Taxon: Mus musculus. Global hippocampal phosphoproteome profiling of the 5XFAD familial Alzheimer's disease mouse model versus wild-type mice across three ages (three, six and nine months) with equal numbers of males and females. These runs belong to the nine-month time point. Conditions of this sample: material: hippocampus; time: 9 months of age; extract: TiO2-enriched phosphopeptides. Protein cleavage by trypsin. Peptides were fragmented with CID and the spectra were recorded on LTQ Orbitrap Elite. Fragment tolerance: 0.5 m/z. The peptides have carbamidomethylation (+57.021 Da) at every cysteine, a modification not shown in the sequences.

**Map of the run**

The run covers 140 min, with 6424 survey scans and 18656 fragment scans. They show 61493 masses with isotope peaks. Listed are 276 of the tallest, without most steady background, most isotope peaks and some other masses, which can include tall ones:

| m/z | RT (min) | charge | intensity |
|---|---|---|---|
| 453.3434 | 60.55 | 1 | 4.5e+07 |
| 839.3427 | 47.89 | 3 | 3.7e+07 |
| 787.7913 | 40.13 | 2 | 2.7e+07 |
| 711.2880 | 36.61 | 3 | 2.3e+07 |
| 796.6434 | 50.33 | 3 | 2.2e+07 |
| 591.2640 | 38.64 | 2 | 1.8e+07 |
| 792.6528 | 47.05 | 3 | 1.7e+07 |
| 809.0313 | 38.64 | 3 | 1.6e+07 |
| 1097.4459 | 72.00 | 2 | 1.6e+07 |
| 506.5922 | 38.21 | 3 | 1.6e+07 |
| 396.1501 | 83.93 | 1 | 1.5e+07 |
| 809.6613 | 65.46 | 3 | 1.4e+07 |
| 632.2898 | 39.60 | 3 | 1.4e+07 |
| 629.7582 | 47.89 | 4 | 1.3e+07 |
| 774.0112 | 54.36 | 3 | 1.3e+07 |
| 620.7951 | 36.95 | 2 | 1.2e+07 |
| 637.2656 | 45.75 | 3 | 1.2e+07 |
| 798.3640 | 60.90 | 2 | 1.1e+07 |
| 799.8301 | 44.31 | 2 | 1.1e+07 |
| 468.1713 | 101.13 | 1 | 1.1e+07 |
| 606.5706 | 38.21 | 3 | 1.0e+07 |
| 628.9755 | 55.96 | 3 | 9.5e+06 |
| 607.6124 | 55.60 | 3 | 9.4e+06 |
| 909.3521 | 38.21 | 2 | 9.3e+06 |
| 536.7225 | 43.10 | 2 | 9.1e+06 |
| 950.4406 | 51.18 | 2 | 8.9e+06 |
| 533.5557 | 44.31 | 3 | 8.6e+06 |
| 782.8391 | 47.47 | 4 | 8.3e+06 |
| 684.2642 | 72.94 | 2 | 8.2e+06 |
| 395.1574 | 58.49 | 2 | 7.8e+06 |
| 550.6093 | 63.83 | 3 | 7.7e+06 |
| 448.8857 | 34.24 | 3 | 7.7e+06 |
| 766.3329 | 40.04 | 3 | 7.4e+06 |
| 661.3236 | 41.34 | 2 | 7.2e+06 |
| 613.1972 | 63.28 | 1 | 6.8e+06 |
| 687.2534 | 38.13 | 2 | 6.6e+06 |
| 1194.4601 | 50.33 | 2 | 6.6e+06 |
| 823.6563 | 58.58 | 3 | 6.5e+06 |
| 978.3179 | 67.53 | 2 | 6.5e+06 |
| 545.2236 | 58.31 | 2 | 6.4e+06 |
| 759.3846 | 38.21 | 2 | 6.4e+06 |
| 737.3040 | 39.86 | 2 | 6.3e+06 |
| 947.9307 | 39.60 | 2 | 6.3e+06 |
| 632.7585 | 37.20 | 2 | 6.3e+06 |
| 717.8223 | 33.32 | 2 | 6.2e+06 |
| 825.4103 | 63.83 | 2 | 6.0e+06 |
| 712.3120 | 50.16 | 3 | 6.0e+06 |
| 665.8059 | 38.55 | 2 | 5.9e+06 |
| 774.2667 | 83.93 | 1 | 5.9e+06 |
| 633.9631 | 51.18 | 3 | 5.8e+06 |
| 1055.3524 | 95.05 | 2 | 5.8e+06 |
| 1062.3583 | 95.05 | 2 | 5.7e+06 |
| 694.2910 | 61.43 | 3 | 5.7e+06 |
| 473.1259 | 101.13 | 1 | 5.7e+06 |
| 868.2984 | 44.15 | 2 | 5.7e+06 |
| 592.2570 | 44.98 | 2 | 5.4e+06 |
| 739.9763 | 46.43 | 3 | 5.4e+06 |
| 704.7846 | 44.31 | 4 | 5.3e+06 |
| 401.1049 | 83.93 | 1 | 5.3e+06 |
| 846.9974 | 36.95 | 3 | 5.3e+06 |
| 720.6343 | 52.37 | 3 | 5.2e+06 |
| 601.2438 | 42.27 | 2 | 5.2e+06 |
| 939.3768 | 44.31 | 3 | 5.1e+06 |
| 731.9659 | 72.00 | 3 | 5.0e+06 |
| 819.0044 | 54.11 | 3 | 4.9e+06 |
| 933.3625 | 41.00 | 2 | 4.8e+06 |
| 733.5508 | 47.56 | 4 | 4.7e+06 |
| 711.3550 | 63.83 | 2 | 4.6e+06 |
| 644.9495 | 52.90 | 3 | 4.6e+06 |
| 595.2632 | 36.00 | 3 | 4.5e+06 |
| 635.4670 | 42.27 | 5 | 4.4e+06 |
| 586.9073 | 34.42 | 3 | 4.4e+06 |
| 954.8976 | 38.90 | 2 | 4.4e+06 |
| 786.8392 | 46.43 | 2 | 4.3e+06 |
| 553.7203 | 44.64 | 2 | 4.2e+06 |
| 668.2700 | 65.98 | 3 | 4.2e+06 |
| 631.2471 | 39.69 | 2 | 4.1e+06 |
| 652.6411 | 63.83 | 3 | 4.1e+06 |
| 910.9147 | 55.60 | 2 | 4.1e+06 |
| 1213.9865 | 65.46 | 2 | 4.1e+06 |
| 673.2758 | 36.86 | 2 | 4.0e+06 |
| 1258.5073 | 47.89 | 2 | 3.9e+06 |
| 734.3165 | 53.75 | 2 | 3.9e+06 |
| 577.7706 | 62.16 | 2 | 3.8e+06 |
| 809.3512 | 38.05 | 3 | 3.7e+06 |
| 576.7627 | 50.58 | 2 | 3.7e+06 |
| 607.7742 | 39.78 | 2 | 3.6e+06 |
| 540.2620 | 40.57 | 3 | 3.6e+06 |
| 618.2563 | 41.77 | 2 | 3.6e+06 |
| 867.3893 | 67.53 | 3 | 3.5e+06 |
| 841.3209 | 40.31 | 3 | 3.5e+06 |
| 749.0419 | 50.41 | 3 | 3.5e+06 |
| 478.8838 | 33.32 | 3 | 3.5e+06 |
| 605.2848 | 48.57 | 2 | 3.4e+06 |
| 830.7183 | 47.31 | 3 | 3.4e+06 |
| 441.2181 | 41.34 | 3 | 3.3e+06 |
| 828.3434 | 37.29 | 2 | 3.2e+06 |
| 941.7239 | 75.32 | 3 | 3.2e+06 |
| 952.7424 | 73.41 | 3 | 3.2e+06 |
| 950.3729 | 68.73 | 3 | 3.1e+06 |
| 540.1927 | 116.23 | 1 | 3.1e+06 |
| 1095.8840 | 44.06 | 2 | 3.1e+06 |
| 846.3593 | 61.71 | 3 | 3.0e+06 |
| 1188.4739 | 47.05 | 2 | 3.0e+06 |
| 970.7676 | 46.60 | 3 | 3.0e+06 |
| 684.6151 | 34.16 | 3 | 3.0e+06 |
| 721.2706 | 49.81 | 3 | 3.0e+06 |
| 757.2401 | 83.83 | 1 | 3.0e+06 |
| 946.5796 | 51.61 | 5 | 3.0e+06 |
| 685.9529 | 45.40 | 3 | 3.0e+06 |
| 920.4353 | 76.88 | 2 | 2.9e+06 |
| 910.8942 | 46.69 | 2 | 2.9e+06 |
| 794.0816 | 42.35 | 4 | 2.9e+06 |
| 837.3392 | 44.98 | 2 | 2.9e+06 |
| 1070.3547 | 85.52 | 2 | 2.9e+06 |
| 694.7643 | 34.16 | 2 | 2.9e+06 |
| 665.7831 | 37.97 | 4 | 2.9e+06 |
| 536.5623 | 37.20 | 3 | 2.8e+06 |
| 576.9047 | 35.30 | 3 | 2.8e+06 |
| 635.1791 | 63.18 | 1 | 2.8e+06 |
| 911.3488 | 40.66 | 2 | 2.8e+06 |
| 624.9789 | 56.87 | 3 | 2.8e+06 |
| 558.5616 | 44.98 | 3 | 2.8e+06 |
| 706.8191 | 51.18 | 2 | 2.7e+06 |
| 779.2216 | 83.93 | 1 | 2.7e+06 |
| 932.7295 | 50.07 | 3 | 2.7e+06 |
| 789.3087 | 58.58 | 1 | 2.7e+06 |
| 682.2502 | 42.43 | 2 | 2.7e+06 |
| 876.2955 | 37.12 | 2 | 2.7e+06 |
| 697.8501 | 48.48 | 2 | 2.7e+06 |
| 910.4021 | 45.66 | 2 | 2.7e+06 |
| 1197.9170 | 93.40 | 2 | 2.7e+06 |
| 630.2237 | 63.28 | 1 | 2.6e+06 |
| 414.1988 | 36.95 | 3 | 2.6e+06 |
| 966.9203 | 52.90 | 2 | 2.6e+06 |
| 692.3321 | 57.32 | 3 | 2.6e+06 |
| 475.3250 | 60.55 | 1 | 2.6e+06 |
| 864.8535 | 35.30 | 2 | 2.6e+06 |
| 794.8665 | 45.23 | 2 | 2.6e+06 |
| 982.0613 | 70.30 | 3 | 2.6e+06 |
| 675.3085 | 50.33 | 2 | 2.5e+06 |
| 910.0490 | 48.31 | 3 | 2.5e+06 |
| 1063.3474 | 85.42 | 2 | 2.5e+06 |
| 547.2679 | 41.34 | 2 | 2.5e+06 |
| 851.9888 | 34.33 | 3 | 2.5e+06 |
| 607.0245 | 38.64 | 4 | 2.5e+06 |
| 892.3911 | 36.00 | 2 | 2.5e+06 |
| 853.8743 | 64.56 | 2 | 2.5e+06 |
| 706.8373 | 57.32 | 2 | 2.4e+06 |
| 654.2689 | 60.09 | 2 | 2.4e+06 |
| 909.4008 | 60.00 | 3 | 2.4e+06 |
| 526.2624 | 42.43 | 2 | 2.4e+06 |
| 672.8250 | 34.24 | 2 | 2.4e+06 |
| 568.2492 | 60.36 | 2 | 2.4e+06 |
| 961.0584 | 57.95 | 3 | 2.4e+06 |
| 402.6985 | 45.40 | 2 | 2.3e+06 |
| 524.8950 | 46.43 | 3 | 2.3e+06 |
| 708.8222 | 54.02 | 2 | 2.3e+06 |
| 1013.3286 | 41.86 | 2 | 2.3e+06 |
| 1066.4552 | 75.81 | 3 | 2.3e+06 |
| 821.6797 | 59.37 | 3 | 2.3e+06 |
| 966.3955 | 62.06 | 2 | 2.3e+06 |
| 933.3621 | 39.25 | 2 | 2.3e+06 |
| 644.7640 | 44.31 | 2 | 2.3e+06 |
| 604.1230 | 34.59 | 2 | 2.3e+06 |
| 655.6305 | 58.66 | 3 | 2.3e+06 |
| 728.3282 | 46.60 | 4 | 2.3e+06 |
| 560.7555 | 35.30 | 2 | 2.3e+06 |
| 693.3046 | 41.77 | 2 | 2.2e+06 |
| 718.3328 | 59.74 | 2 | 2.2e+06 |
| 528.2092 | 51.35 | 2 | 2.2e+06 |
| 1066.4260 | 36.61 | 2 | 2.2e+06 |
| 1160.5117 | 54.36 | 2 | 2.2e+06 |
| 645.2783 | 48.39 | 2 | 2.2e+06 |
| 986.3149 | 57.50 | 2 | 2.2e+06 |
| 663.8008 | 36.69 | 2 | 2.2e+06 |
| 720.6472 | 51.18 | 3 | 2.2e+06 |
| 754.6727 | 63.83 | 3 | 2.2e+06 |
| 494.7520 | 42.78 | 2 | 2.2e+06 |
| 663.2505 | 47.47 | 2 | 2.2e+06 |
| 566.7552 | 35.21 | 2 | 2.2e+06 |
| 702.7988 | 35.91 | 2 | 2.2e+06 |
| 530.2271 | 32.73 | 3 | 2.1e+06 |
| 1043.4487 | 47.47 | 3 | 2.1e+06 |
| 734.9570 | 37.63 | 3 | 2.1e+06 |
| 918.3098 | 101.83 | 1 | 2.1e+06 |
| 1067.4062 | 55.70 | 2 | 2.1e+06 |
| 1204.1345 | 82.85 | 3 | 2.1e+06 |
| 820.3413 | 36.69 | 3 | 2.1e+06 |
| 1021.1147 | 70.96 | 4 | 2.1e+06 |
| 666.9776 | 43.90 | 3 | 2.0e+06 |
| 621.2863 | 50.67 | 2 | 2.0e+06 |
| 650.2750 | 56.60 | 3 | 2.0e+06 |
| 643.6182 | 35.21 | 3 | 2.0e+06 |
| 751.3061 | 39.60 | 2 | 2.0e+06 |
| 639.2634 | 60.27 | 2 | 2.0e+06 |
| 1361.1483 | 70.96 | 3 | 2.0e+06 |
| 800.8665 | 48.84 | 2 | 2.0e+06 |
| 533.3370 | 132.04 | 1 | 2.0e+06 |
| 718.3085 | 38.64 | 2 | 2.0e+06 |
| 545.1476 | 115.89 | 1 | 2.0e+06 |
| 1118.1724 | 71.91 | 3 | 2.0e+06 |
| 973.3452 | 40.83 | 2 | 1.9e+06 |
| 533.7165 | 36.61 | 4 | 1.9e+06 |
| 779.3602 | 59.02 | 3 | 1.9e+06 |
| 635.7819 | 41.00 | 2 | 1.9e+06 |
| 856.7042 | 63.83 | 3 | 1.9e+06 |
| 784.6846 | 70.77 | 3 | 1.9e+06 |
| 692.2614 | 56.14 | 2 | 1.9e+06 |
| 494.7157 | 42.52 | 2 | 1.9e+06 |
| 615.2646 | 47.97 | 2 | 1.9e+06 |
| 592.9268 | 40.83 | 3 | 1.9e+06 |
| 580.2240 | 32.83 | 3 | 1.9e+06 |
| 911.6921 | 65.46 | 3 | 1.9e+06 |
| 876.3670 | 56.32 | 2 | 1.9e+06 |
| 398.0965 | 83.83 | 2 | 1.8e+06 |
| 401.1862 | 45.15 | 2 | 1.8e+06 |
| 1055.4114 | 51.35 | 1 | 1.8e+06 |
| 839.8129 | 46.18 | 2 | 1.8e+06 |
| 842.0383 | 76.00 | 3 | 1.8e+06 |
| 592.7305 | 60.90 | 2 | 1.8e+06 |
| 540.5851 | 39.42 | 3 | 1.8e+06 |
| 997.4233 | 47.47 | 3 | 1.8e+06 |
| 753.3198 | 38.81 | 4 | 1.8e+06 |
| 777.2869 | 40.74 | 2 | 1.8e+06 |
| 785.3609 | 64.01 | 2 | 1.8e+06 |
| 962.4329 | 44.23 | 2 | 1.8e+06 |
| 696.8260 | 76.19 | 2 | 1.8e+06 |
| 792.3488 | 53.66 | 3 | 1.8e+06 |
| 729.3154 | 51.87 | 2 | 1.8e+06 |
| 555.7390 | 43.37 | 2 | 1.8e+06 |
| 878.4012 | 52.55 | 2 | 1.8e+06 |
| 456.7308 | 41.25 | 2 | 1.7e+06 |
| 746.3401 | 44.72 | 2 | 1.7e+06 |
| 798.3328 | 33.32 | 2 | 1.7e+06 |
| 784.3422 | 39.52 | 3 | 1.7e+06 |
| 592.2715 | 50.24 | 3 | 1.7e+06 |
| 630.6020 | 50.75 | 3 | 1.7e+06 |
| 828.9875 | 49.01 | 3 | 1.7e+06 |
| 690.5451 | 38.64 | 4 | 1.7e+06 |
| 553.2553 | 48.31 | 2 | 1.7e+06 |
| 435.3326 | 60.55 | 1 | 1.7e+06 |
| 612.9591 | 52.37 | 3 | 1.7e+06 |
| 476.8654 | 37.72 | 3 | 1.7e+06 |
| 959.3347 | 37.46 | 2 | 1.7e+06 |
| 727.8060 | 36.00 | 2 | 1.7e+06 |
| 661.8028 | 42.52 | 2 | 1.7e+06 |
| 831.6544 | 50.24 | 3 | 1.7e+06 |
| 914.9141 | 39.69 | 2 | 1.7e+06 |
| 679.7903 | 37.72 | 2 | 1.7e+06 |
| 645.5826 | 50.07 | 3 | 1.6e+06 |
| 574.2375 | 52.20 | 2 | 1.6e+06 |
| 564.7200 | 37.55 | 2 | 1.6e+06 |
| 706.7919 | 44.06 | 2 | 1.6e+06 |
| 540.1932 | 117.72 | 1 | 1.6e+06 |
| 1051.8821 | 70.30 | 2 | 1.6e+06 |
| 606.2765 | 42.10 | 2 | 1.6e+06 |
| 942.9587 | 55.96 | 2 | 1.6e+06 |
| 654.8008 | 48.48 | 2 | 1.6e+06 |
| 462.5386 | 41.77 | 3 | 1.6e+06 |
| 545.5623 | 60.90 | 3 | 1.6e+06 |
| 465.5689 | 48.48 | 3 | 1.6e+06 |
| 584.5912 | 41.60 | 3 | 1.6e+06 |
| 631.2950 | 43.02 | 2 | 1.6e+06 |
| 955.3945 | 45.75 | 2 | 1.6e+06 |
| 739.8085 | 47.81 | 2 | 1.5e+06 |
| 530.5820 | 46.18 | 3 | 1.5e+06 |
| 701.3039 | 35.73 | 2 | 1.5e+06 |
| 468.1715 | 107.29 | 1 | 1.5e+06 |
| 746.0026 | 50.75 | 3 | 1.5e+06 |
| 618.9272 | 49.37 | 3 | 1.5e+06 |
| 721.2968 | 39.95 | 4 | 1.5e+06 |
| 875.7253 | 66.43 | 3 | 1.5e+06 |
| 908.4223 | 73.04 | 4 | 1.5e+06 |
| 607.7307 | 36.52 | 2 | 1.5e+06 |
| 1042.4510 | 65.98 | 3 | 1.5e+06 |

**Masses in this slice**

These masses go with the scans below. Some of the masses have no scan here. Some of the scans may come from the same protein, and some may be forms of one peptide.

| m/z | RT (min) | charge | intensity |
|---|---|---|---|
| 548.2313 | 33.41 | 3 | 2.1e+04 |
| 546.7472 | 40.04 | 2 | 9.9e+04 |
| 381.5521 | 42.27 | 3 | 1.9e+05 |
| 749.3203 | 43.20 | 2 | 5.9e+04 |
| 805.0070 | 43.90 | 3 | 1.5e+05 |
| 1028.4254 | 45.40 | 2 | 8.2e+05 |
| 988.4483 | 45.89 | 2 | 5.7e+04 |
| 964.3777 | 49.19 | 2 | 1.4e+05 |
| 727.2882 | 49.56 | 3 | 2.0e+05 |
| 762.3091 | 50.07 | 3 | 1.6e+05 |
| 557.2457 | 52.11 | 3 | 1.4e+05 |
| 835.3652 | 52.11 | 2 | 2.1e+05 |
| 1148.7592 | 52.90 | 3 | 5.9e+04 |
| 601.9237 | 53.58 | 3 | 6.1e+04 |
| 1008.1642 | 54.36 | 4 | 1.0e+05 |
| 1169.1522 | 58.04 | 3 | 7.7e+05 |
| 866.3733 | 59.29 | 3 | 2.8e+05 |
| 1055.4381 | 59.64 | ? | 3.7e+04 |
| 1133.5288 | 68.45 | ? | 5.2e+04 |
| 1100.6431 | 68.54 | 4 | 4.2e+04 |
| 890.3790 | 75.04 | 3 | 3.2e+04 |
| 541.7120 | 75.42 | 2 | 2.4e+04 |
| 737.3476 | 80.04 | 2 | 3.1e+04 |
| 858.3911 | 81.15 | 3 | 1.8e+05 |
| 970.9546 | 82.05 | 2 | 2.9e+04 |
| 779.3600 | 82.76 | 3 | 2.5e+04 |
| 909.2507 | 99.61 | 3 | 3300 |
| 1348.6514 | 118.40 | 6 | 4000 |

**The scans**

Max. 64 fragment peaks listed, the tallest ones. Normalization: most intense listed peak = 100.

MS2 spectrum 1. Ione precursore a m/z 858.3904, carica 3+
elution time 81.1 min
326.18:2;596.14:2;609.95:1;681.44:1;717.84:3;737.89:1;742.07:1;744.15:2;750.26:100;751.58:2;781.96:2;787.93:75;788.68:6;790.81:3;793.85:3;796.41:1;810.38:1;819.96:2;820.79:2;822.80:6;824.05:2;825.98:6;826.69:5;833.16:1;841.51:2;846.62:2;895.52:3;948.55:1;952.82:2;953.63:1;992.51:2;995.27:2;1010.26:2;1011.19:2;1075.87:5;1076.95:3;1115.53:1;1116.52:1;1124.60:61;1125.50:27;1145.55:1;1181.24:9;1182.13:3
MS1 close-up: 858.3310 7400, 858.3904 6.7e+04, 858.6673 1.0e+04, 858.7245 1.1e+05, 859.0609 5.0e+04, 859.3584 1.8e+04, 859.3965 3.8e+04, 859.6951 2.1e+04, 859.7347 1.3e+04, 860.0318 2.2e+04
Candidates: {"LVLPMDDSEPALNSLDDTRHS(+79.97)PA": 0.40, "LVLPMDDS(+79.97)EPALNSLDDTRHSPA": 0.25, "LVLPMDDSEPALNS(+79.97)LDDTRHSPA": 0.15}
The doubt is over which residue is modified.
Source protein: Sodium/hydrogen exchanger 6 (Slc9a6, A1L3P4)
Peak identities (top candidate): 750.26 y20+++ | 1124.60 y20++ | 1181.24 y21++ | 825.98 p-H3PO4+++ | 895.52 y16++ | 717.84 y19+++ | 1010.26 y18++ | 846.62 y16-H3PO4++

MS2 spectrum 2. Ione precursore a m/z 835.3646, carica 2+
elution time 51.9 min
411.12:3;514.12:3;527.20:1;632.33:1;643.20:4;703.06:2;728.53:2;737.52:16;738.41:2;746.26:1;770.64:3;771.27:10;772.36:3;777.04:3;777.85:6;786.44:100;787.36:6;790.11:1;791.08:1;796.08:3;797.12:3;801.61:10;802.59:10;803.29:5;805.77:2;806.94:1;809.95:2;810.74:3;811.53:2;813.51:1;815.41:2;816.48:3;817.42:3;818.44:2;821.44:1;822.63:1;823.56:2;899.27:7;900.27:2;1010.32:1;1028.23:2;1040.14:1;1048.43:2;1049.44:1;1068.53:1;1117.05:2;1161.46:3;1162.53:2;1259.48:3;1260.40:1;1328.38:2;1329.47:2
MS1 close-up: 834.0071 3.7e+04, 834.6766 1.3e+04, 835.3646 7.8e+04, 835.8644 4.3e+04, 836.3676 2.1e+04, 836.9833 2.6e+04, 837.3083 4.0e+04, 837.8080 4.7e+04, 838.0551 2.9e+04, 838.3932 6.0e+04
Candidates: {"RLEDEQPPT(+79.97)LS(+79.97)PK": 0.99}
Source protein: Calcium-activated potassium channel subunit alpha-1 (Kcnma1, Q08460)
Peak identities: 786.44 p-H3PO4++ | 771.27 b6 | 899.27 y7 | 643.20 b5 | 772.36 b6 iso1 | 1259.48 b10 | 1161.46 b10-H3PO4 | 411.12 y3 | 1328.38 b11-H3PO4 | 900.27 y7 iso1 | 1048.43 b9-H3PO4 | 1329.47 b11-H3PO4 iso1 | 1162.53 b10-H3PO4 iso1 | 1260.40 b10 iso1 | 1049.44 b9-H3PO4 iso1

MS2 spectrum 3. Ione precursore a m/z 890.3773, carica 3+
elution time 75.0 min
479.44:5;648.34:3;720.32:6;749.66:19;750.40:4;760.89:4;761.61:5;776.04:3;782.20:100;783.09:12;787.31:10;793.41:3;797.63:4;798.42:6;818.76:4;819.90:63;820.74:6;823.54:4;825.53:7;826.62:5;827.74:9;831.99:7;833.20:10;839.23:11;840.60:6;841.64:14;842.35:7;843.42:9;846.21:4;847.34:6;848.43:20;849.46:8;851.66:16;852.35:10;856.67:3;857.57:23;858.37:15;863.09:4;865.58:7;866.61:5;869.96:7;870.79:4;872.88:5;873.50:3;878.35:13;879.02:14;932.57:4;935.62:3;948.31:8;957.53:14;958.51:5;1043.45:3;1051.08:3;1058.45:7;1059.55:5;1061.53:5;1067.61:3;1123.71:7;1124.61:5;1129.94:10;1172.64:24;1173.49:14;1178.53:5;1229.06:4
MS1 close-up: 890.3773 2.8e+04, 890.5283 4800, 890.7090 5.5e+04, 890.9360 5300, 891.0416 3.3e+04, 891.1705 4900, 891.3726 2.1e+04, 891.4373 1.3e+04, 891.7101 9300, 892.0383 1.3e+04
Candidates: {"LVLPM(+15.99)DDS(+79.97)EPALNSLDDTRHS(+79.97)PA": 0.65, "LVLPM(+15.99)DDS(+79.97)EPALNS(+79.97)LDDTRHSPA": 0.10, "LVLPM(+15.99)DDS(+79.97)EPALNSLDDT(+79.97)RHSPA": 0.10}
The doubt is over which residue is modified.
Source protein: Sodium/hydrogen exchanger 6 (Slc9a6, A1L3P4)
Peak identities (top candidate): 782.20 y20+++ | 819.90 y21+++ | 1172.64 y20++ | 749.66 y19+++ or y20-H3PO4+++ | 787.31 y14++ | 852.35 y15++ | 1178.53 y10 | 1229.06 y21++ | 935.62 y16++

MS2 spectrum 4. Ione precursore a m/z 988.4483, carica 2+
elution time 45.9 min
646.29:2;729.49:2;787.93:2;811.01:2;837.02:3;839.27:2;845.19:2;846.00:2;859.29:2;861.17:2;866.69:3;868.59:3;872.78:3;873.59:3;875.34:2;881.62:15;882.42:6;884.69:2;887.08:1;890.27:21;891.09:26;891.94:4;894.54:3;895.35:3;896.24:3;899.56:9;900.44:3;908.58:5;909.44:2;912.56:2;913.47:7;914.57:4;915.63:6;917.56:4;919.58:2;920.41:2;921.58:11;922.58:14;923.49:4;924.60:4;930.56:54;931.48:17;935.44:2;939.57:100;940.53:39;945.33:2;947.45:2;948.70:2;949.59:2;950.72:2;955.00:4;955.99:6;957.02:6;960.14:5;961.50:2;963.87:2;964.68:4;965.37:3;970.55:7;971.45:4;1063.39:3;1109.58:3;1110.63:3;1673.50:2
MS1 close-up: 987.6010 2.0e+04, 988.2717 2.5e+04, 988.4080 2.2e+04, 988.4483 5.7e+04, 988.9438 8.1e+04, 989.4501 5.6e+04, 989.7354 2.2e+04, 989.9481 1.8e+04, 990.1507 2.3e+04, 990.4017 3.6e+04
Candidates: {"TSS(+79.97)KESS(+79.97)PVPSPTLDRK": 0.20, "TSS(+79.97)KES(+79.97)SPVPSPTLDRK": 0.05}
The doubt is over which residue is modified.
Source protein: Spectrin beta chain, non-erythrocytic 1 (Sptbn1, Q62261), if the peptide is right
Peak identities (top candidate): 939.57 p-H3PO4++ | 913.47 y8 | 914.57 y8 iso1 | 894.54 y15++ | 1109.58 y10 | 965.37 b9-H3PO4 | 1110.63 y10 iso1 | 1063.39 b9 | 811.01 y14++ | 729.49 y6

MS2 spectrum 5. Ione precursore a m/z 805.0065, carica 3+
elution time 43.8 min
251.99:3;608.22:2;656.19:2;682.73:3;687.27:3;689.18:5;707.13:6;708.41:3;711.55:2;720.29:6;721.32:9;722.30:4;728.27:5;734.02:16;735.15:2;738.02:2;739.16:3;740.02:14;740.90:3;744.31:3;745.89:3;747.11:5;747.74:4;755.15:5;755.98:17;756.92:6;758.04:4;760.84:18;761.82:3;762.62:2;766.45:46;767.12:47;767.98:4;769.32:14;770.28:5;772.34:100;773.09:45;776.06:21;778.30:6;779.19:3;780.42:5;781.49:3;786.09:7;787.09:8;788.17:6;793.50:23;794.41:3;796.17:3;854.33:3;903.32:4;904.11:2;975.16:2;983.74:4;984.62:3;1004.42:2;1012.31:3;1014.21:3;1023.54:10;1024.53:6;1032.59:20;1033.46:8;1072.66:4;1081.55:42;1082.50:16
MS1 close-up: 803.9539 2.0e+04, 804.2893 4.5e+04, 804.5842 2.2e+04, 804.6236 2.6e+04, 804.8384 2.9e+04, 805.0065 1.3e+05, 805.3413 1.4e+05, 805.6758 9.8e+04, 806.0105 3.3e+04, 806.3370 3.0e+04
Candidates: {"NHPGSDTS(+79.97)PEAEASS(+79.97)GGGGVALKK": 0.45, "NHPGSDTS(+79.97)PEAEAS(+79.97)SGGGGVALKK": 0.30, "NHPGSDT(+79.97)SPEAEASS(+79.97)GGGGVALKK": 0.10, "NHPGSDT(+79.97)SPEAEAS(+79.97)SGGGGVALKK": 0.05}
The doubt is over which residue is modified.
Source protein: Large neutral amino acids transporter small subunit 2 (Slc7a8, Q9QXW9)
Peak identities (top candidate): 772.34 p-H3PO4+++ | 767.12 y23+++ | 1081.55 y22++ | 1032.59 y22-H3PO4++ | 760.84 y16-NH3++ or y16-H2O++ | 769.32 y16++ | 1023.54 y11-NH3 | 721.32 y15++ or y22+++ | 778.30 b8-H3PO4 | 1024.53 y11-NH3 iso1 | 251.99 b2 | 779.19 b8-H3PO4 iso1 | 687.27 b13++ | 608.22 b6

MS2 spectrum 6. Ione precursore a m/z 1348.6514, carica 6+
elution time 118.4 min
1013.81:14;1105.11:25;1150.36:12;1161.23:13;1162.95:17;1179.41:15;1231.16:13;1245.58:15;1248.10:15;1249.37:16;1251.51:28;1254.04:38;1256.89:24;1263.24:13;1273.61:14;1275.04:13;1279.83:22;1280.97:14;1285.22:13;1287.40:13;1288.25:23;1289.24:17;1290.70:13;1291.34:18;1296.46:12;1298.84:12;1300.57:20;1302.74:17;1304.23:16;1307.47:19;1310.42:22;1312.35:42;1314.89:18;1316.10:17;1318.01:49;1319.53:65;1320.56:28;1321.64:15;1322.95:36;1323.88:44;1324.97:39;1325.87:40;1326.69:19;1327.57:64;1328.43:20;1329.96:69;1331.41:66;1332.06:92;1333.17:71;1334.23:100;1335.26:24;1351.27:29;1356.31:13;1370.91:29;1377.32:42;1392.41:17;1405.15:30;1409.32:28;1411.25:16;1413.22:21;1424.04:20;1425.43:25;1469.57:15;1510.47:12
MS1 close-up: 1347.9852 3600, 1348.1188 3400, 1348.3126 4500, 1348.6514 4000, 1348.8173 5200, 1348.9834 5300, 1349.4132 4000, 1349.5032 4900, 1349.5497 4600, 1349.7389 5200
Candidates: unknown

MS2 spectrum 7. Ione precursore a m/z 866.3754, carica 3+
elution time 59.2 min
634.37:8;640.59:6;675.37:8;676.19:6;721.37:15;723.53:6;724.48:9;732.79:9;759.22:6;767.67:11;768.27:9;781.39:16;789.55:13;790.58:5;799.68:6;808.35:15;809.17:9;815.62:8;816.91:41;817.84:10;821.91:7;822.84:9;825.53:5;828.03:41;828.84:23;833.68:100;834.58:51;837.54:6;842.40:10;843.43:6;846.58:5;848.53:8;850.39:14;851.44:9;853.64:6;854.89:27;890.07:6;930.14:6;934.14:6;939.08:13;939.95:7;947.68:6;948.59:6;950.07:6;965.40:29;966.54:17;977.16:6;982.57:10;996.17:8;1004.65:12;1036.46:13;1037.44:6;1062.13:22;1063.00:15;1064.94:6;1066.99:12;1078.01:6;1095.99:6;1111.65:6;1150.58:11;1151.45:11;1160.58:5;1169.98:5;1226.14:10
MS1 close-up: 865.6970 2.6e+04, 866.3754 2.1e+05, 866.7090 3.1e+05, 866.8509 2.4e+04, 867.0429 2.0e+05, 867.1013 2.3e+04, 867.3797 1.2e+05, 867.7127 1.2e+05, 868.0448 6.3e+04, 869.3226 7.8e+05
Candidates: {"IS(+79.97)ENYSDKSDVENADESSSSILK": 0.75, "ISENYS(+79.97)DKSDVENADESSSSILK": 0.20}
The doubt is over which residue is modified.
Source protein: Anion exchange protein (Slc4a4, E9Q8N8)
Peak identities (top candidate): 833.68 p-H3PO4+++ | 816.91 b14++ | 965.40 y9 | 854.89 y16++ | 966.54 y9 iso1 | 781.39 b13++ | 721.37 y7 | 850.39 y8 | 1036.46 y10 | 939.08 b16++ | 1150.58 y11 | 982.57 b17++ | 1226.14 b22++ | 851.44 y8 iso1 | 724.48 b12++ | 634.37 y6 | 675.37 b12-H3PO4++ | 890.07 b16-H3PO4++ | 825.53 b15-H3PO4++

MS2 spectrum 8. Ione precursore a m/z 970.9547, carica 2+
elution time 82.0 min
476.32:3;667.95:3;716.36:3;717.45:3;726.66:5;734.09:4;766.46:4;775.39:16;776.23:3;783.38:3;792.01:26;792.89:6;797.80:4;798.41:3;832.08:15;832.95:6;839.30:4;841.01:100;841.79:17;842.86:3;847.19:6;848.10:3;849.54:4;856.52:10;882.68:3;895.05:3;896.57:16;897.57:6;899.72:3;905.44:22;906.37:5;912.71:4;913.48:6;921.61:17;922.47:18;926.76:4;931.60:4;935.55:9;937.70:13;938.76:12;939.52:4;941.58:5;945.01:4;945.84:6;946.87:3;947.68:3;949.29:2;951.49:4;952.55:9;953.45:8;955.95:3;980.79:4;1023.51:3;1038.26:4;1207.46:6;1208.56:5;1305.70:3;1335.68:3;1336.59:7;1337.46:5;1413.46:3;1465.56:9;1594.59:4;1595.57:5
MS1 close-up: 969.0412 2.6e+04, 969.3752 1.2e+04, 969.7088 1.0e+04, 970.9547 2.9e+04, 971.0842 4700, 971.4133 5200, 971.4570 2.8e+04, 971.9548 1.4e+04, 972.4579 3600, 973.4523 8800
Candidates: {"FIPGLNRS(+79.97)LEEEESQL": 0.99}
Source protein: General receptor for phosphoinositides 1-associated scaffold protein (Tamalin, Q9JJA9)
Peak identities: 841.01 y14++ | 905.44 b15++ | 856.52 b15-H3PO4++ | 1465.56 b12 | 1336.59 b11 | 1207.46 b10 | 1337.46 b11 iso1 | 1208.56 b10 iso1 | 1594.59 b13 | 734.09 y6 | 1413.46 y11 | 476.32 y4 | 798.41 b7 | 716.36 y6-H2O

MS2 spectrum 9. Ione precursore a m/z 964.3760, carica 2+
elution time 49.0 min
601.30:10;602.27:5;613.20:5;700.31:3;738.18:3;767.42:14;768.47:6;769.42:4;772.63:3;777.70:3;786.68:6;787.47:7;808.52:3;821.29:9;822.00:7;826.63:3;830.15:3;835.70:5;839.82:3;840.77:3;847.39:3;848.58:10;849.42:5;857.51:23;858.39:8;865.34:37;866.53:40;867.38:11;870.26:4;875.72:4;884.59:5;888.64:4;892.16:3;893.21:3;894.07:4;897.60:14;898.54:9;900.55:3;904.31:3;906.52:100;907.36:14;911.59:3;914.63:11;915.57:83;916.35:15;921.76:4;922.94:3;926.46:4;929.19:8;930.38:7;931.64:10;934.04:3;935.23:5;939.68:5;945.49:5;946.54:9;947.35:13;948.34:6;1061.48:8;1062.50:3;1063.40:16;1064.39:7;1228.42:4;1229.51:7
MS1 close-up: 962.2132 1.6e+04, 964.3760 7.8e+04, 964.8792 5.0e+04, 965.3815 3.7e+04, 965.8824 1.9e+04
Candidates: {"TSS(+79.97)KESS(+79.97)PVPS(+79.97)PTLDR": 0.70, "TSSKES(+79.97)S(+79.97)PVPS(+79.97)PTLDR": 0.10, "TS(+79.97)SKESS(+79.97)PVPS(+79.97)PTLDR": 0.10}
The doubt is over which residue is modified.
Source protein: Spectrin beta chain, non-erythrocytic 1 (Sptbn1, Q62261)
Peak identities (top candidate): 915.57 p-H3PO4++ | 866.53 y8-H3PO4 | 865.34 y7 | 1063.40 b9 | 767.42 y7-H3PO4 | 947.35 y8-NH3 or b8-NH3 | 867.38 y8-H3PO4 iso1 | 601.30 y5 | 821.29 y14-H3PO4++ | 1061.48 y9 | 1064.39 b9 iso1 | 1229.51 b11-H3PO4 | 768.47 y7-H3PO4 iso1 | 602.27 b6-H3PO4 | 613.20 b5 | 1228.42 y10 | 847.39 y7-H2O | 700.31 b6

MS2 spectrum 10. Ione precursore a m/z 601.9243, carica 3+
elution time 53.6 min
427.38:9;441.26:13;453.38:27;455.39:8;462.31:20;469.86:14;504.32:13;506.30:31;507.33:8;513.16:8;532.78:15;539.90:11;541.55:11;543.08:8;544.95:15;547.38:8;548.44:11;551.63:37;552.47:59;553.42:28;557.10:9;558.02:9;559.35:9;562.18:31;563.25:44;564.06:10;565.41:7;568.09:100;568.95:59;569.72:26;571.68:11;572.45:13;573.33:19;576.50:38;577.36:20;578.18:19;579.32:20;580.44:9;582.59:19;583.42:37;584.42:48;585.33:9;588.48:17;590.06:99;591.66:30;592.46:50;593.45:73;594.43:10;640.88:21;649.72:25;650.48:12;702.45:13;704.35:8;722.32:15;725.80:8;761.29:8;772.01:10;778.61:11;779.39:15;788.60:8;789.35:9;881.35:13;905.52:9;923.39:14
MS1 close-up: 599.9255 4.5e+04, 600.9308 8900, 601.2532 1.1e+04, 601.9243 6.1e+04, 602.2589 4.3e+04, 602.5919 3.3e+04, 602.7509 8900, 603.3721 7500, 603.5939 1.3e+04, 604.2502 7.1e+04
Candidates: {"THSTSS(+79.97)SIGSGESPFSR": 0.30, "THSTS(+79.97)SSIGSGESPFSR": 0.30, "THSTSSS(+79.97)IGSGESPFSR": 0.15, "THS(+79.97)TSSSIGSGESPFSR": 0.10}
The doubt is over which residue is modified.
Source protein: Protein NDRG3 (Ndrg3, Q9QYF9)
Peak identities (top candidate): 593.45 y5 | 562.18 y11++ | 506.30 y4 | 649.72 b13++ or b14-H3PO4++ | 462.31 y9++ | 779.39 y7 | 722.32 y6 | 923.39 y9 | 469.86 b9++ | 441.26 b8++ | 881.35 b8 | 594.43 y5 iso1 | 772.01 b15++ | 507.33 y4 iso1 | 513.16 b10++

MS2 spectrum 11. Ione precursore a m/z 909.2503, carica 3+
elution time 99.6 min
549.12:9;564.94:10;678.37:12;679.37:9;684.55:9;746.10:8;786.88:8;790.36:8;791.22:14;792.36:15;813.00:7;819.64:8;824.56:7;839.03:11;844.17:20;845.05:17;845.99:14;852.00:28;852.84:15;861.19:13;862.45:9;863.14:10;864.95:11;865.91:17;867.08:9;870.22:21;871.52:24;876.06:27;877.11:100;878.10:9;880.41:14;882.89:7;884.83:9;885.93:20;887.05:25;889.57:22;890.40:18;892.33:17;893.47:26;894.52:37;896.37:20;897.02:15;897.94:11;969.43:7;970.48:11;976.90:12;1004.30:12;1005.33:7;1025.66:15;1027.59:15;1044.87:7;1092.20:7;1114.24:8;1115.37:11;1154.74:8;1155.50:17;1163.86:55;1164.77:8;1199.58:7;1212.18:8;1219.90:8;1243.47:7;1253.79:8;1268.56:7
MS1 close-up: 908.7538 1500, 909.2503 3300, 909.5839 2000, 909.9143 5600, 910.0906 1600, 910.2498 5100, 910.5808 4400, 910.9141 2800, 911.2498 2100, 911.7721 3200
Candidates: unknown

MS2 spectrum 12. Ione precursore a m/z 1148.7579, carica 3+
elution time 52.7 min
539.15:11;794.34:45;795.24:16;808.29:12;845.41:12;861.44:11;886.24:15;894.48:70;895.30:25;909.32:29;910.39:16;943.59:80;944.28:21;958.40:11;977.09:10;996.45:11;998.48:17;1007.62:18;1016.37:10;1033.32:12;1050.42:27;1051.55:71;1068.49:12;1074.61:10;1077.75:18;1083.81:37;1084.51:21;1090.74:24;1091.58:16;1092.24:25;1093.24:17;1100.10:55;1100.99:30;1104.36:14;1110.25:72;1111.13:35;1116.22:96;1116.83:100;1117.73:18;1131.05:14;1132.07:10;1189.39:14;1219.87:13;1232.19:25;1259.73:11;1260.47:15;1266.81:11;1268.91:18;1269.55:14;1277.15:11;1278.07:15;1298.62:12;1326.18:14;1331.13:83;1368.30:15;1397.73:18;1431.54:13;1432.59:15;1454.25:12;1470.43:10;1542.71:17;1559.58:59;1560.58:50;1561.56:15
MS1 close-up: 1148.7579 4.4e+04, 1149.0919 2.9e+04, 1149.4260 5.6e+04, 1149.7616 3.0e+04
Candidates: {"ELVGDTGSQEGDNEQPS(+79.97)GS(+79.97)ETEEDPSAS(+79.97)PQK": 0.40, "ELVGDTGSQEGDNEQPS(+79.97)GSET(+79.97)EEDPSAS(+79.97)PQK": 0.25, "ELVGDTGSQEGDNEQPSGS(+79.97)ET(+79.97)EEDPSAS(+79.97)PQK": 0.15}
The doubt is over which residue is modified.
Source protein: Small integral membrane protein 13 (Smim13, E9Q942), if the peptide is right
Peak identities (top candidate): 1116.22 p-H3PO4+++ | 943.59 y16++ | 894.48 y16-H3PO4++ or y15++ | 1559.58 b15 | 1560.58 b15 iso1 | 794.34 y7 | 909.32 y8 | 1090.74 b21-H3PO4++ | 1397.73 y12 | 1007.62 y17++ | 998.48 b10-H2O or y17-H2O++ | 910.39 y8 iso1 | 795.24 y7 iso1 | 1326.18 b24++ | 1431.54 b14 | 1277.15 b24-H3PO4++ | 539.15 y4 | 958.40 y17-H3PO4++ | 1016.37 b10

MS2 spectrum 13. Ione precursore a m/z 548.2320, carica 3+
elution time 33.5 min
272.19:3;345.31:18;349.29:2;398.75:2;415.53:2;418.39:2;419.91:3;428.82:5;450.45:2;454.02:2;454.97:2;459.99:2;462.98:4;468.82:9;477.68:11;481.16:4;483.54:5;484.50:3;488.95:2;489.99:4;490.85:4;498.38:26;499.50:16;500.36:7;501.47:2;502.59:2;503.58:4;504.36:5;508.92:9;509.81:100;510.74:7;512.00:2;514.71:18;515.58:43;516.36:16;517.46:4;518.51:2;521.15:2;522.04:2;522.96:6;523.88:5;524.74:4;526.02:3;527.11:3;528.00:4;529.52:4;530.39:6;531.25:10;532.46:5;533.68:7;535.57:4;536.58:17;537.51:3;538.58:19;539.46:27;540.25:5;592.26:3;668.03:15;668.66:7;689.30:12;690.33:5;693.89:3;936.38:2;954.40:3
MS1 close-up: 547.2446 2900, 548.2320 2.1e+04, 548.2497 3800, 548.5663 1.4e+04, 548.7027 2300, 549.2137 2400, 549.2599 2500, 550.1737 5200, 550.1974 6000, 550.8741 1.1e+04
Candidates: {"S(+79.97)GSREQAGTPASDGSR": 0.40, "SGS(+79.97)REQAGTPASDGSR": 0.35, "SGSREQAGT(+79.97)PASDGSR": 0.15}
The doubt is over which residue is modified.
Source protein: Junction-mediating and -regulatory protein (Jmy, Q9QXM1)
Peak identities (top candidate): 515.58 p-H3PO4+++ | 345.31 y7++ | 514.71 y11-H2O++ | 689.30 y7 | 477.68 b9++ or b10-H3PO4++ | 468.82 b9-H2O++ | 690.33 y7 iso1 | 428.82 b9-H3PO4++ | 592.26 y6 | 954.40 b9 | 521.15 y5

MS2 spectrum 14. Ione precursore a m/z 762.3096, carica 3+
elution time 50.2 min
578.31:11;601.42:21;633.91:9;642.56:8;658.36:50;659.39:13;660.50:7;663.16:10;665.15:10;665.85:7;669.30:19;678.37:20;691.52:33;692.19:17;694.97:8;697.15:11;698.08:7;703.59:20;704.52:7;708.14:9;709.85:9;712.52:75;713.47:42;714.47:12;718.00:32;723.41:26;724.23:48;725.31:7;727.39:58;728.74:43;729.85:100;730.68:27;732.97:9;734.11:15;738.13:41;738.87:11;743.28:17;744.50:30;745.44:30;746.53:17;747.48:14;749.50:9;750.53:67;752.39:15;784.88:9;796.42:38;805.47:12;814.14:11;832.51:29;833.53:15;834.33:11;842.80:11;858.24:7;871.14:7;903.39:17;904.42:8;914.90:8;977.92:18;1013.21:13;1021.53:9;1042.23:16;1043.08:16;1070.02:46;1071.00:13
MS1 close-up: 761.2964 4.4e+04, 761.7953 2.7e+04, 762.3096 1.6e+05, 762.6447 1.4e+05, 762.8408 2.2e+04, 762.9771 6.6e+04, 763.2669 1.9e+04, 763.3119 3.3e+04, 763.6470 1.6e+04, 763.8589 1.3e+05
Candidates: {"NHPGS(+79.97)DTS(+79.97)PEAEASSGGGGVALK": 0.65, "NHPGSDT(+79.97)S(+79.97)PEAEASSGGGGVALK": 0.25, "NHPGS(+79.97)DT(+79.97)SPEAEASSGGGGVALK": 0.10}
The doubt is over which residue is modified.
Source protein: Large neutral amino acids transporter small subunit 2 (Slc7a8, Q9QXW9)
Peak identities (top candidate): 729.85 p-H3PO4+++ | 750.53 y17-H3PO4++ | 727.39 b13++ | 658.36 y8 | 1070.02 b22++ | 832.51 y10 | 601.42 y7 | 678.37 b13-H3PO4++ | 977.92 b20++ | 903.39 y11 | 833.53 y10 iso1 | 659.39 y8 iso1 | 842.80 b16++ | 578.31 b11-H3PO4++ | 904.42 y11 iso1 | 858.24 b8-H3PO4

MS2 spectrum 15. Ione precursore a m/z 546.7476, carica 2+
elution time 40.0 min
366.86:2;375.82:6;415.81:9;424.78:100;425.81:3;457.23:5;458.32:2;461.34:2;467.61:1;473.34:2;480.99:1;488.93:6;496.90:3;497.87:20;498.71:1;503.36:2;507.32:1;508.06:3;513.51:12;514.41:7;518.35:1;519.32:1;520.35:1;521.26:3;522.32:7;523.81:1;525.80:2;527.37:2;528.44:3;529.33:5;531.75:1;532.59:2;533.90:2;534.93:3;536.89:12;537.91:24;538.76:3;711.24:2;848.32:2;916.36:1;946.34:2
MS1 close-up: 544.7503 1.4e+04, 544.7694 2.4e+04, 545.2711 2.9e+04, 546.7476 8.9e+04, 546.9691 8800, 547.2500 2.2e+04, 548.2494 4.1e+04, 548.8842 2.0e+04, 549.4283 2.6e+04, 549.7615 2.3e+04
Candidates: {"FPHSS(+79.97)PNVK": 0.60, "FPHS(+79.97)SPNVK": 0.35}
The doubt is over which residue is modified.
Source protein: Diacylglycerol kinase beta (Dgkb, Q6NS52)
Peak identities (top candidate): 424.78 y7++ or b8-H3PO4++ | 537.91 p-H2O++ | 497.87 p-H3PO4++ | 415.81 y7-H2O++ or b7-NH3++ | 457.23 y4 | 473.34 y8++ | 458.32 y4 iso1

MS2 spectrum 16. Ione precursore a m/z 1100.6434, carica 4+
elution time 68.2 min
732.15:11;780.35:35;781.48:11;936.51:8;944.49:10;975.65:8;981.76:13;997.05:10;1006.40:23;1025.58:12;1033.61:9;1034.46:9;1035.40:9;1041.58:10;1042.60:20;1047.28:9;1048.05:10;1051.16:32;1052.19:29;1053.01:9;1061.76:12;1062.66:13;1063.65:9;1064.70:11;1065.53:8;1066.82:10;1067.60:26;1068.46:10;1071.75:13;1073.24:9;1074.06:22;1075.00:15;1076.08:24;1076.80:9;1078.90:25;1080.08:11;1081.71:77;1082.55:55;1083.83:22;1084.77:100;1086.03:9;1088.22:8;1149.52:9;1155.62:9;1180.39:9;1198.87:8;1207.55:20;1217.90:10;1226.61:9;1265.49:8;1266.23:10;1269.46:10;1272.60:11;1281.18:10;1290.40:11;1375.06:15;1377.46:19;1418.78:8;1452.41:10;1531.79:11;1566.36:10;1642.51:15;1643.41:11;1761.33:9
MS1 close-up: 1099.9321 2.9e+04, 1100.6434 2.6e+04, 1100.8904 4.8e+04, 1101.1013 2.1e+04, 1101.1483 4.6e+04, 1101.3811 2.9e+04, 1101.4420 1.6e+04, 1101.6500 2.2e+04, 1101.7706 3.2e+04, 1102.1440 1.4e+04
Candidates: no confident match

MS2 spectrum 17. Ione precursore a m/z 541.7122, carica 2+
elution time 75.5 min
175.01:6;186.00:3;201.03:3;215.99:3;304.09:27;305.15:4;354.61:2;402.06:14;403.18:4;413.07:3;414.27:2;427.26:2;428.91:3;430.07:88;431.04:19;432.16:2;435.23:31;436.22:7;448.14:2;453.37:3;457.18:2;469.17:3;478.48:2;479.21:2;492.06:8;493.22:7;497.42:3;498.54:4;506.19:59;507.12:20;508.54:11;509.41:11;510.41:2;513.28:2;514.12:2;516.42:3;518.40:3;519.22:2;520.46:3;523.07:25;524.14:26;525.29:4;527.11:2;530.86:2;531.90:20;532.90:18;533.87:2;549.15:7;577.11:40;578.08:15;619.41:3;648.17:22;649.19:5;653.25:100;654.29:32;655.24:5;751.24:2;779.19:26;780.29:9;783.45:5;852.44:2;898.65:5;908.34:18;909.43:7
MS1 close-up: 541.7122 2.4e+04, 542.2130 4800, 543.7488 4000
Candidates: {"Y(+79.97)WFAMER": 0.99}
Source protein: V-type proton ATPase subunit S1 (Atp6ap1, Q9R1Q9)
Peak identities: 653.25 y5 | 430.07 b2 | 506.19 y4 | 577.11 b3 | 654.29 y5 iso1 | 435.23 y3 | 304.09 y2 | 779.19 b5 | 648.17 b4 | 507.12 y4 iso1 | 431.04 b2 iso1 | 908.34 b6 | 578.08 b3 iso1 | 402.06 a2 | 780.29 b5 iso1 | 549.15 a3 | 436.22 y3 iso1 | 909.43 b6 iso1 | 175.01 y1 | 649.19 b4 iso1 | 215.99 a1 | 751.24 a5

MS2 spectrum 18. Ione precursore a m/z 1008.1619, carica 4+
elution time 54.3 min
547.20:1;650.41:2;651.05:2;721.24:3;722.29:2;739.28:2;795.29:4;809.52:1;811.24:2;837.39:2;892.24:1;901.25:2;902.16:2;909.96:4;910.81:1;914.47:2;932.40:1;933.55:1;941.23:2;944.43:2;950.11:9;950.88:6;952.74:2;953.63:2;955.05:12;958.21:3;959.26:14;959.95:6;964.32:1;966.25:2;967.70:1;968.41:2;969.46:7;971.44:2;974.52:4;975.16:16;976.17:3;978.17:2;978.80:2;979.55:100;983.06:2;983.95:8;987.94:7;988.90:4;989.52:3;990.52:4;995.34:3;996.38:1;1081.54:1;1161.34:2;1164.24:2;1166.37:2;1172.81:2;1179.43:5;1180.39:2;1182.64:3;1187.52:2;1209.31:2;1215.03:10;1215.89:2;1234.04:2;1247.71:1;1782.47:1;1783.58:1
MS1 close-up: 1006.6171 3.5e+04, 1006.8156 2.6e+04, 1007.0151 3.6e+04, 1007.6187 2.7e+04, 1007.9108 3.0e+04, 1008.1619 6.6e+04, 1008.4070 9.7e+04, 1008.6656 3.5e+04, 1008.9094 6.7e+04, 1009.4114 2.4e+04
Candidates: {"SSSVNSMQEVMDESSSELVMMQEDEGTANSSAS(+79.97)TVHK with an M+1 precursor": 0.40, "SSSVNSMQEVMDESSSELVMMQEDEGTANSSAST(+79.97)VHK with an M+1 precursor": 0.20, "SSSVNSMQEVMDESSSELVMMQEDEGTANSS(+79.97)ASTVHK with an M+1 precursor": 0.05, "SSSVNSMQEVMDESSSELVMMQ(+0.98)EDEGTANSSAS(+79.97)TVHK": 0.05}
Source protein: Serine/threonine-protein kinase TAO3 (Taok3, Q8BYC6), if the peptide is right
Peak identities (top candidate): 1182.64 y11 | 811.24 y22+++ | 739.28 y20+++

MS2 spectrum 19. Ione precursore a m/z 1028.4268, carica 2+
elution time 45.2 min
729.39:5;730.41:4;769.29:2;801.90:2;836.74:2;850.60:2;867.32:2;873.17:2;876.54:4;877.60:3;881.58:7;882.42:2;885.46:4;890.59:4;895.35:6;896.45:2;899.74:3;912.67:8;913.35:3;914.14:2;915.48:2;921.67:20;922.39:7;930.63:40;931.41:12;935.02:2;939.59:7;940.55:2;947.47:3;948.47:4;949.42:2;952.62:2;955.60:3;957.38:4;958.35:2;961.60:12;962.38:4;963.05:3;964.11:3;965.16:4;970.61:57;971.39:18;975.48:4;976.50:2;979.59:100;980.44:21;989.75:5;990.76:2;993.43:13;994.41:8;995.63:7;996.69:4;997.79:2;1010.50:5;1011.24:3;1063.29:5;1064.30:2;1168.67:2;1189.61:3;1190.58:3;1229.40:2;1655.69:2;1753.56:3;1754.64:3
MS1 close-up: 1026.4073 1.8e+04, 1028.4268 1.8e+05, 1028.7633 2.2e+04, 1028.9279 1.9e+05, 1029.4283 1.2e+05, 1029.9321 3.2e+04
Candidates: {"TSS(+79.97)KESS(+79.97)PVPS(+79.97)PTLDRK": 0.60, "TSS(+79.97)KES(+79.97)SPVPS(+79.97)PTLDRK": 0.15, "TS(+79.97)SKESS(+79.97)PVPS(+79.97)PTLDRK": 0.05, "T(+79.97)SSKESS(+79.97)PVPS(+79.97)PTLDRK": 0.05}
The doubt is over which residue is modified.
Source protein: Spectrin beta chain, non-erythrocytic 1 (Sptbn1, Q62261)
Peak identities (top candidate): 979.59 p-H3PO4++ | 993.43 y8 | 895.35 y8-H3PO4 | 1063.29 b9 | 729.39 y6 | 885.46 y15-H3PO4++ | 975.48 y8-H2O | 965.16 b9-H3PO4 | 1753.56 b15 | 1754.64 b15 iso1 | 1189.61 y10 | 1229.40 b11-H3PO4 | 769.29 b7-H3PO4 | 1064.30 b9 iso1 | 1655.69 b15-H3PO4

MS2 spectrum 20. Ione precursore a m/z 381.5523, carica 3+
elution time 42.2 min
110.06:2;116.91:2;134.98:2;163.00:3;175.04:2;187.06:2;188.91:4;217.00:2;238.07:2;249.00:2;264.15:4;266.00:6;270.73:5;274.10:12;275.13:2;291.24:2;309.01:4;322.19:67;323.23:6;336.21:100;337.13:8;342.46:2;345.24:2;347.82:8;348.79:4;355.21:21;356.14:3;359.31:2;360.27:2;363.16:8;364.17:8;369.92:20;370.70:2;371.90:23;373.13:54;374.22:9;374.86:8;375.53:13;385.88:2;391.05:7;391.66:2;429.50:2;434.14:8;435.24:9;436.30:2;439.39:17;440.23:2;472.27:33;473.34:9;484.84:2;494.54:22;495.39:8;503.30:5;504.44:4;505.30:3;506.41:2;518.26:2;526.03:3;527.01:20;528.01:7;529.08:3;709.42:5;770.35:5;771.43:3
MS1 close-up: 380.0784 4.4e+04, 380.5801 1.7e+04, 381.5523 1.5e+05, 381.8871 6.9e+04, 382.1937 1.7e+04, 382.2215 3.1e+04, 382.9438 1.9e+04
Candidates: {"GNVTRSRPQK": 0.35}
Source protein: Uncharacterized protein C9orf85 homolog (Q9CQ90), if the peptide is right
Peak identities: 371.90 y3 or b4 | 375.53 p-H2O+++ | 435.24 b8++

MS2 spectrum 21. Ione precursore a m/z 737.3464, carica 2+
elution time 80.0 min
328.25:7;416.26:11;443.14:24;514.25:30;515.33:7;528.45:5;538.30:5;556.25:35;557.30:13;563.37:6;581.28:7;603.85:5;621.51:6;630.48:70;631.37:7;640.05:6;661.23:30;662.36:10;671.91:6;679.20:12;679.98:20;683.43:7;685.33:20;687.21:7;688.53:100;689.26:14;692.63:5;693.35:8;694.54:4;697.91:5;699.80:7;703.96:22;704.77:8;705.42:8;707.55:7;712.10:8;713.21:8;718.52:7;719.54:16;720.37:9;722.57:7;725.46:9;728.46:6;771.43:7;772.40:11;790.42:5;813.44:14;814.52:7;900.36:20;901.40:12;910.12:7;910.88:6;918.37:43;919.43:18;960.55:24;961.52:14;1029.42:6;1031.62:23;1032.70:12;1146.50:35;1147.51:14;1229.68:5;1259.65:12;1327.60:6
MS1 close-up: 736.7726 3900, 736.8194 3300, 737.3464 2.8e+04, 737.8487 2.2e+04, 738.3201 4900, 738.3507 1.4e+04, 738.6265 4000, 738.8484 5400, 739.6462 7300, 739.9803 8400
Candidates: {"DVLDIEQFS(+79.97)TVK": 0.75, "DVLDIEQFST(+79.97)VK": 0.25}
The doubt is over which residue is modified.
Source protein: G protein-coupled receptor kinase 6 (Grk6, O70293) (or a close relative)
Peak identities (top candidate): 688.53 p-H3PO4++ | 630.48 y10++ | 918.37 y7 | 556.25 b5 | 1146.50 y9 | 514.25 y4 | 661.23 y5 | 443.14 b4 | 960.55 b8 | 1031.62 y8 | 679.98 y11++ | 900.36 y7-H2O | 685.33 b6 | 919.43 y7 iso1 | 813.44 b7 | 961.52 b8 iso1 | 1147.51 y9 iso1 | 557.30 b5 iso1 | 1032.70 y8 iso1 | 1259.65 y10 | 901.40 y7-H2O iso1 | 416.26 y4-H3PO4 | 772.40 y6-NH3 | 662.36 y5 iso1 | 581.28 y10-H3PO4++ | 328.25 b3 | 515.33 y4 iso1 | 771.43 y6-H2O | 814.52 b7 iso1 | 728.46 p-H2O++ | 1029.42 b9-H3PO4 | 563.37 y5-H3PO4 | 1327.60 b11 | 538.30 b5-H2O | 528.45 a5 | 1229.68 b11-H3PO4

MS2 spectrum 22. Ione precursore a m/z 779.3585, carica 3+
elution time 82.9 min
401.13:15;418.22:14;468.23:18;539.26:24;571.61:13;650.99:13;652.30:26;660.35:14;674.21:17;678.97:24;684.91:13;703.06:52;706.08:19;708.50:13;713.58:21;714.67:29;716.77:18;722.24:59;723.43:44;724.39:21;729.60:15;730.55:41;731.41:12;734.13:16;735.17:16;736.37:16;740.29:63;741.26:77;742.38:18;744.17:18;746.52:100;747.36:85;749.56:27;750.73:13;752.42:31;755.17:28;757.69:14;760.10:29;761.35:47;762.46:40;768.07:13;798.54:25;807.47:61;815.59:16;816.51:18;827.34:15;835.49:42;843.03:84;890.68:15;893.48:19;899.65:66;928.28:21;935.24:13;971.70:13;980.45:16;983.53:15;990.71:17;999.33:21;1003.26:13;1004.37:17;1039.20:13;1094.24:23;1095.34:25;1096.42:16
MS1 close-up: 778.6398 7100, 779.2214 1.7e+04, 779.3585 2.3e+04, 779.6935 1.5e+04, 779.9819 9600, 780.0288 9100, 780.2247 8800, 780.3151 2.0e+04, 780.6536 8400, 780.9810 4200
Candidates: {"(-17.03)-QVQEAIAGISSAAQATS(+79.97)PTDEAK": 0.60, "(-17.03)-QVQEAIAGISSAAQATSPT(+79.97)DEAK": 0.10, "(-17.03)-QVQEAIAGISSAAQAT(+79.97)SPTDEAK": 0.10, "(-17.03)-QVQEAIAGISS(+79.97)AAQATSPTDEAK": 0.05}
The doubt is over which residue is modified.
Source protein: Catenin alpha-2 (Ctnna2, Q61301)
Peak identities (top candidate): 843.03 y17++ | 899.65 y18++ | 807.47 y16++ | 722.24 y14++ | 652.30 b6 | 539.26 b5 | 678.97 y13++ | 999.33 y9 | 928.28 y8 | 893.48 b9 | 468.23 b4 | 980.45 b10 | 827.34 y7 | 660.35 y6 | 935.24 y19++

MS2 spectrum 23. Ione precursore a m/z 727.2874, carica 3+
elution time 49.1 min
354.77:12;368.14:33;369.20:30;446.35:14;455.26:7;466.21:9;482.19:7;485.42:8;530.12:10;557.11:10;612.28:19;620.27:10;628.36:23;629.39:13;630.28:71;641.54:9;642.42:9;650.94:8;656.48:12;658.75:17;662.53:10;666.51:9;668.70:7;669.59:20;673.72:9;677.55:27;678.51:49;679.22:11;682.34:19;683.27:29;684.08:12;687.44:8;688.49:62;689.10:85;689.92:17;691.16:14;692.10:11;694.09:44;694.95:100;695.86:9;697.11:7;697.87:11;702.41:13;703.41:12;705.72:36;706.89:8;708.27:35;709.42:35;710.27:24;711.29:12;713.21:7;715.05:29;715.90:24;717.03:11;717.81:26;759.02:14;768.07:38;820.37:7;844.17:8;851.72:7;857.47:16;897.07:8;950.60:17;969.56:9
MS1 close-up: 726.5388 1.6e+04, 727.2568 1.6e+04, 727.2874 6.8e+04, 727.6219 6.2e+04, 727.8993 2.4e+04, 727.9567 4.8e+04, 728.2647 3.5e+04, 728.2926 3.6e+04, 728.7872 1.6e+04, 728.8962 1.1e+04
Candidates: {"(+42.01)-AS(+79.97)PTS(+79.97)PGPEGGACTPQNPPR": 0.70, "(+42.01)-AS(+79.97)PT(+79.97)SPGPEGGACTPQNPPR": 0.05}
The doubt is over which residue is modified.
Source protein: Isoform 2 of Ankyrin-2 (Ank2, Q8C8R3-2), if the peptide is right
Peak identities (top candidate): 694.95 p-H3PO4+++ | 768.07 y15++ | 708.27 y6 | 950.60 y18++ | 857.47 b17-H3PO4++ | 969.56 y8 | 466.21 y4-NH3 | 485.42 y8++ | 851.72 y16++

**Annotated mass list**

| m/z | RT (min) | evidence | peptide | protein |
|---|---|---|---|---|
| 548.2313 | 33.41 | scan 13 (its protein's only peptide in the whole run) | S(+79.97)GSREQAGTPASDGSR (site uncertain) | Jmy (rests on one peptide) |
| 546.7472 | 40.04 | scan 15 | FPHSS(+79.97)PNVK (site uncertain) | Dgkb |
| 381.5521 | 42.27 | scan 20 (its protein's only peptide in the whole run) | GNVTRSRPQK (only a guess) | Uncharacterized protein C9orf85 homolog (Q9CQ90), if the peptide is right (rests on one peptide) |
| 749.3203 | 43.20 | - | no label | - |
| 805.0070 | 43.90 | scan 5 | NHPGSDTS(+79.97)PEAEASS(+79.97)GGGGVALKK (site uncertain) | Slc7a8 |
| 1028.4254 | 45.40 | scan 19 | TSS(+79.97)KESS(+79.97)PVPS(+79.97)PTLDRK (site uncertain) | Sptbn1 |
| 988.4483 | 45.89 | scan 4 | TSS(+79.97)KESS(+79.97)PVPSPTLDRK (only a guess) | Sptbn1, if the peptide is right |
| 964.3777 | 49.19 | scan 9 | TSS(+79.97)KESS(+79.97)PVPS(+79.97)PTLDR (site uncertain) | Sptbn1 |
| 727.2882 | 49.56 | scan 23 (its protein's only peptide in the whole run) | (+42.01)-AS(+79.97)PTS(+79.97)PGPEGGACTPQNPPR (uncertain) | Ank2, if the peptide is right (rests on one peptide) |
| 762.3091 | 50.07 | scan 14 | NHPGS(+79.97)DTS(+79.97)PEAEASSGGGGVALK (site uncertain) | Slc7a8 |
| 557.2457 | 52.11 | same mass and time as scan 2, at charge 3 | RLEDEQPPT(+79.97)LS(+79.97)PK | Kcnma1 |
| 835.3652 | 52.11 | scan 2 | RLEDEQPPT(+79.97)LS(+79.97)PK | Kcnma1 |
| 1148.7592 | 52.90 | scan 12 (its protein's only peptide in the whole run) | ELVGDTGSQEGDNEQPS(+79.97)GS(+79.97)ETEEDPSAS(+79.97)PQK (only a guess) | Smim13, if the peptide is right (rests on one peptide) |
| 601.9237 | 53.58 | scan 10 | THSTSS(+79.97)SIGSGESPFSR (site uncertain) | Ndrg3 |
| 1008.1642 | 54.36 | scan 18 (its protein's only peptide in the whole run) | SSSVNSMQEVMDESSSELVMMQEDEGTANSSAS(+79.97)TVHK with an M+1 precursor (only a guess) | Taok3, if the peptide is right (rests on one peptide) |
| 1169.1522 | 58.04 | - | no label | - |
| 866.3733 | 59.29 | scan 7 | IS(+79.97)ENYSDKSDVENADESSSSILK (site uncertain) | Slc4a4 |
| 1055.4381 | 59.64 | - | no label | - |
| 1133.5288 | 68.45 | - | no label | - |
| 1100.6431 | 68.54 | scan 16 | no label | - |
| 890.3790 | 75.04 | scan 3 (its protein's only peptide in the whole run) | LVLPM(+15.99)DDS(+79.97)EPALNSLDDTRHS(+79.97)PA (site uncertain) | Slc9a6 (rests on one peptide) |
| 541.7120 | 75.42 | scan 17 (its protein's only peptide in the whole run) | Y(+79.97)WFAMER | Atp6ap1 (rests on one peptide) |
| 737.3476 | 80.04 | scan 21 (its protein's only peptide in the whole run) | DVLDIEQFS(+79.97)TVK (site uncertain) | Grk6 (or a close relative) (rests on one peptide) |
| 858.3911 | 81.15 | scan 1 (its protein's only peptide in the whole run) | LVLPMDDSEPALNSLDDTRHS(+79.97)PA (site uncertain) | Slc9a6 (rests on one peptide) |
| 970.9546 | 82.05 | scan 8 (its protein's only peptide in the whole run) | FIPGLNRS(+79.97)LEEEESQL | Tamalin (rests on one peptide) |
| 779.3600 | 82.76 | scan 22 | (-17.03)-QVQEAIAGISSAAQATS(+79.97)PTDEAK (site uncertain) | Ctnna2 |
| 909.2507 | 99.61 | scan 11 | no label | - |
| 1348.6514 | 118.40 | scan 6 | no label | - |

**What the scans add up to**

- Scans 5 and 14: 2 peptides of Large neutral amino acids transporter small subunit 2 (Slc7a8, Q9QXW9). These scans cover residues 14-37 of its 531 residues.
- Scans 9 and 19: 2 peptides of Spectrin beta chain, non-erythrocytic 1 (Sptbn1, Q62261). These scans cover residues 2158-2174 of its 2363 residues. Scan 4 may belong here too.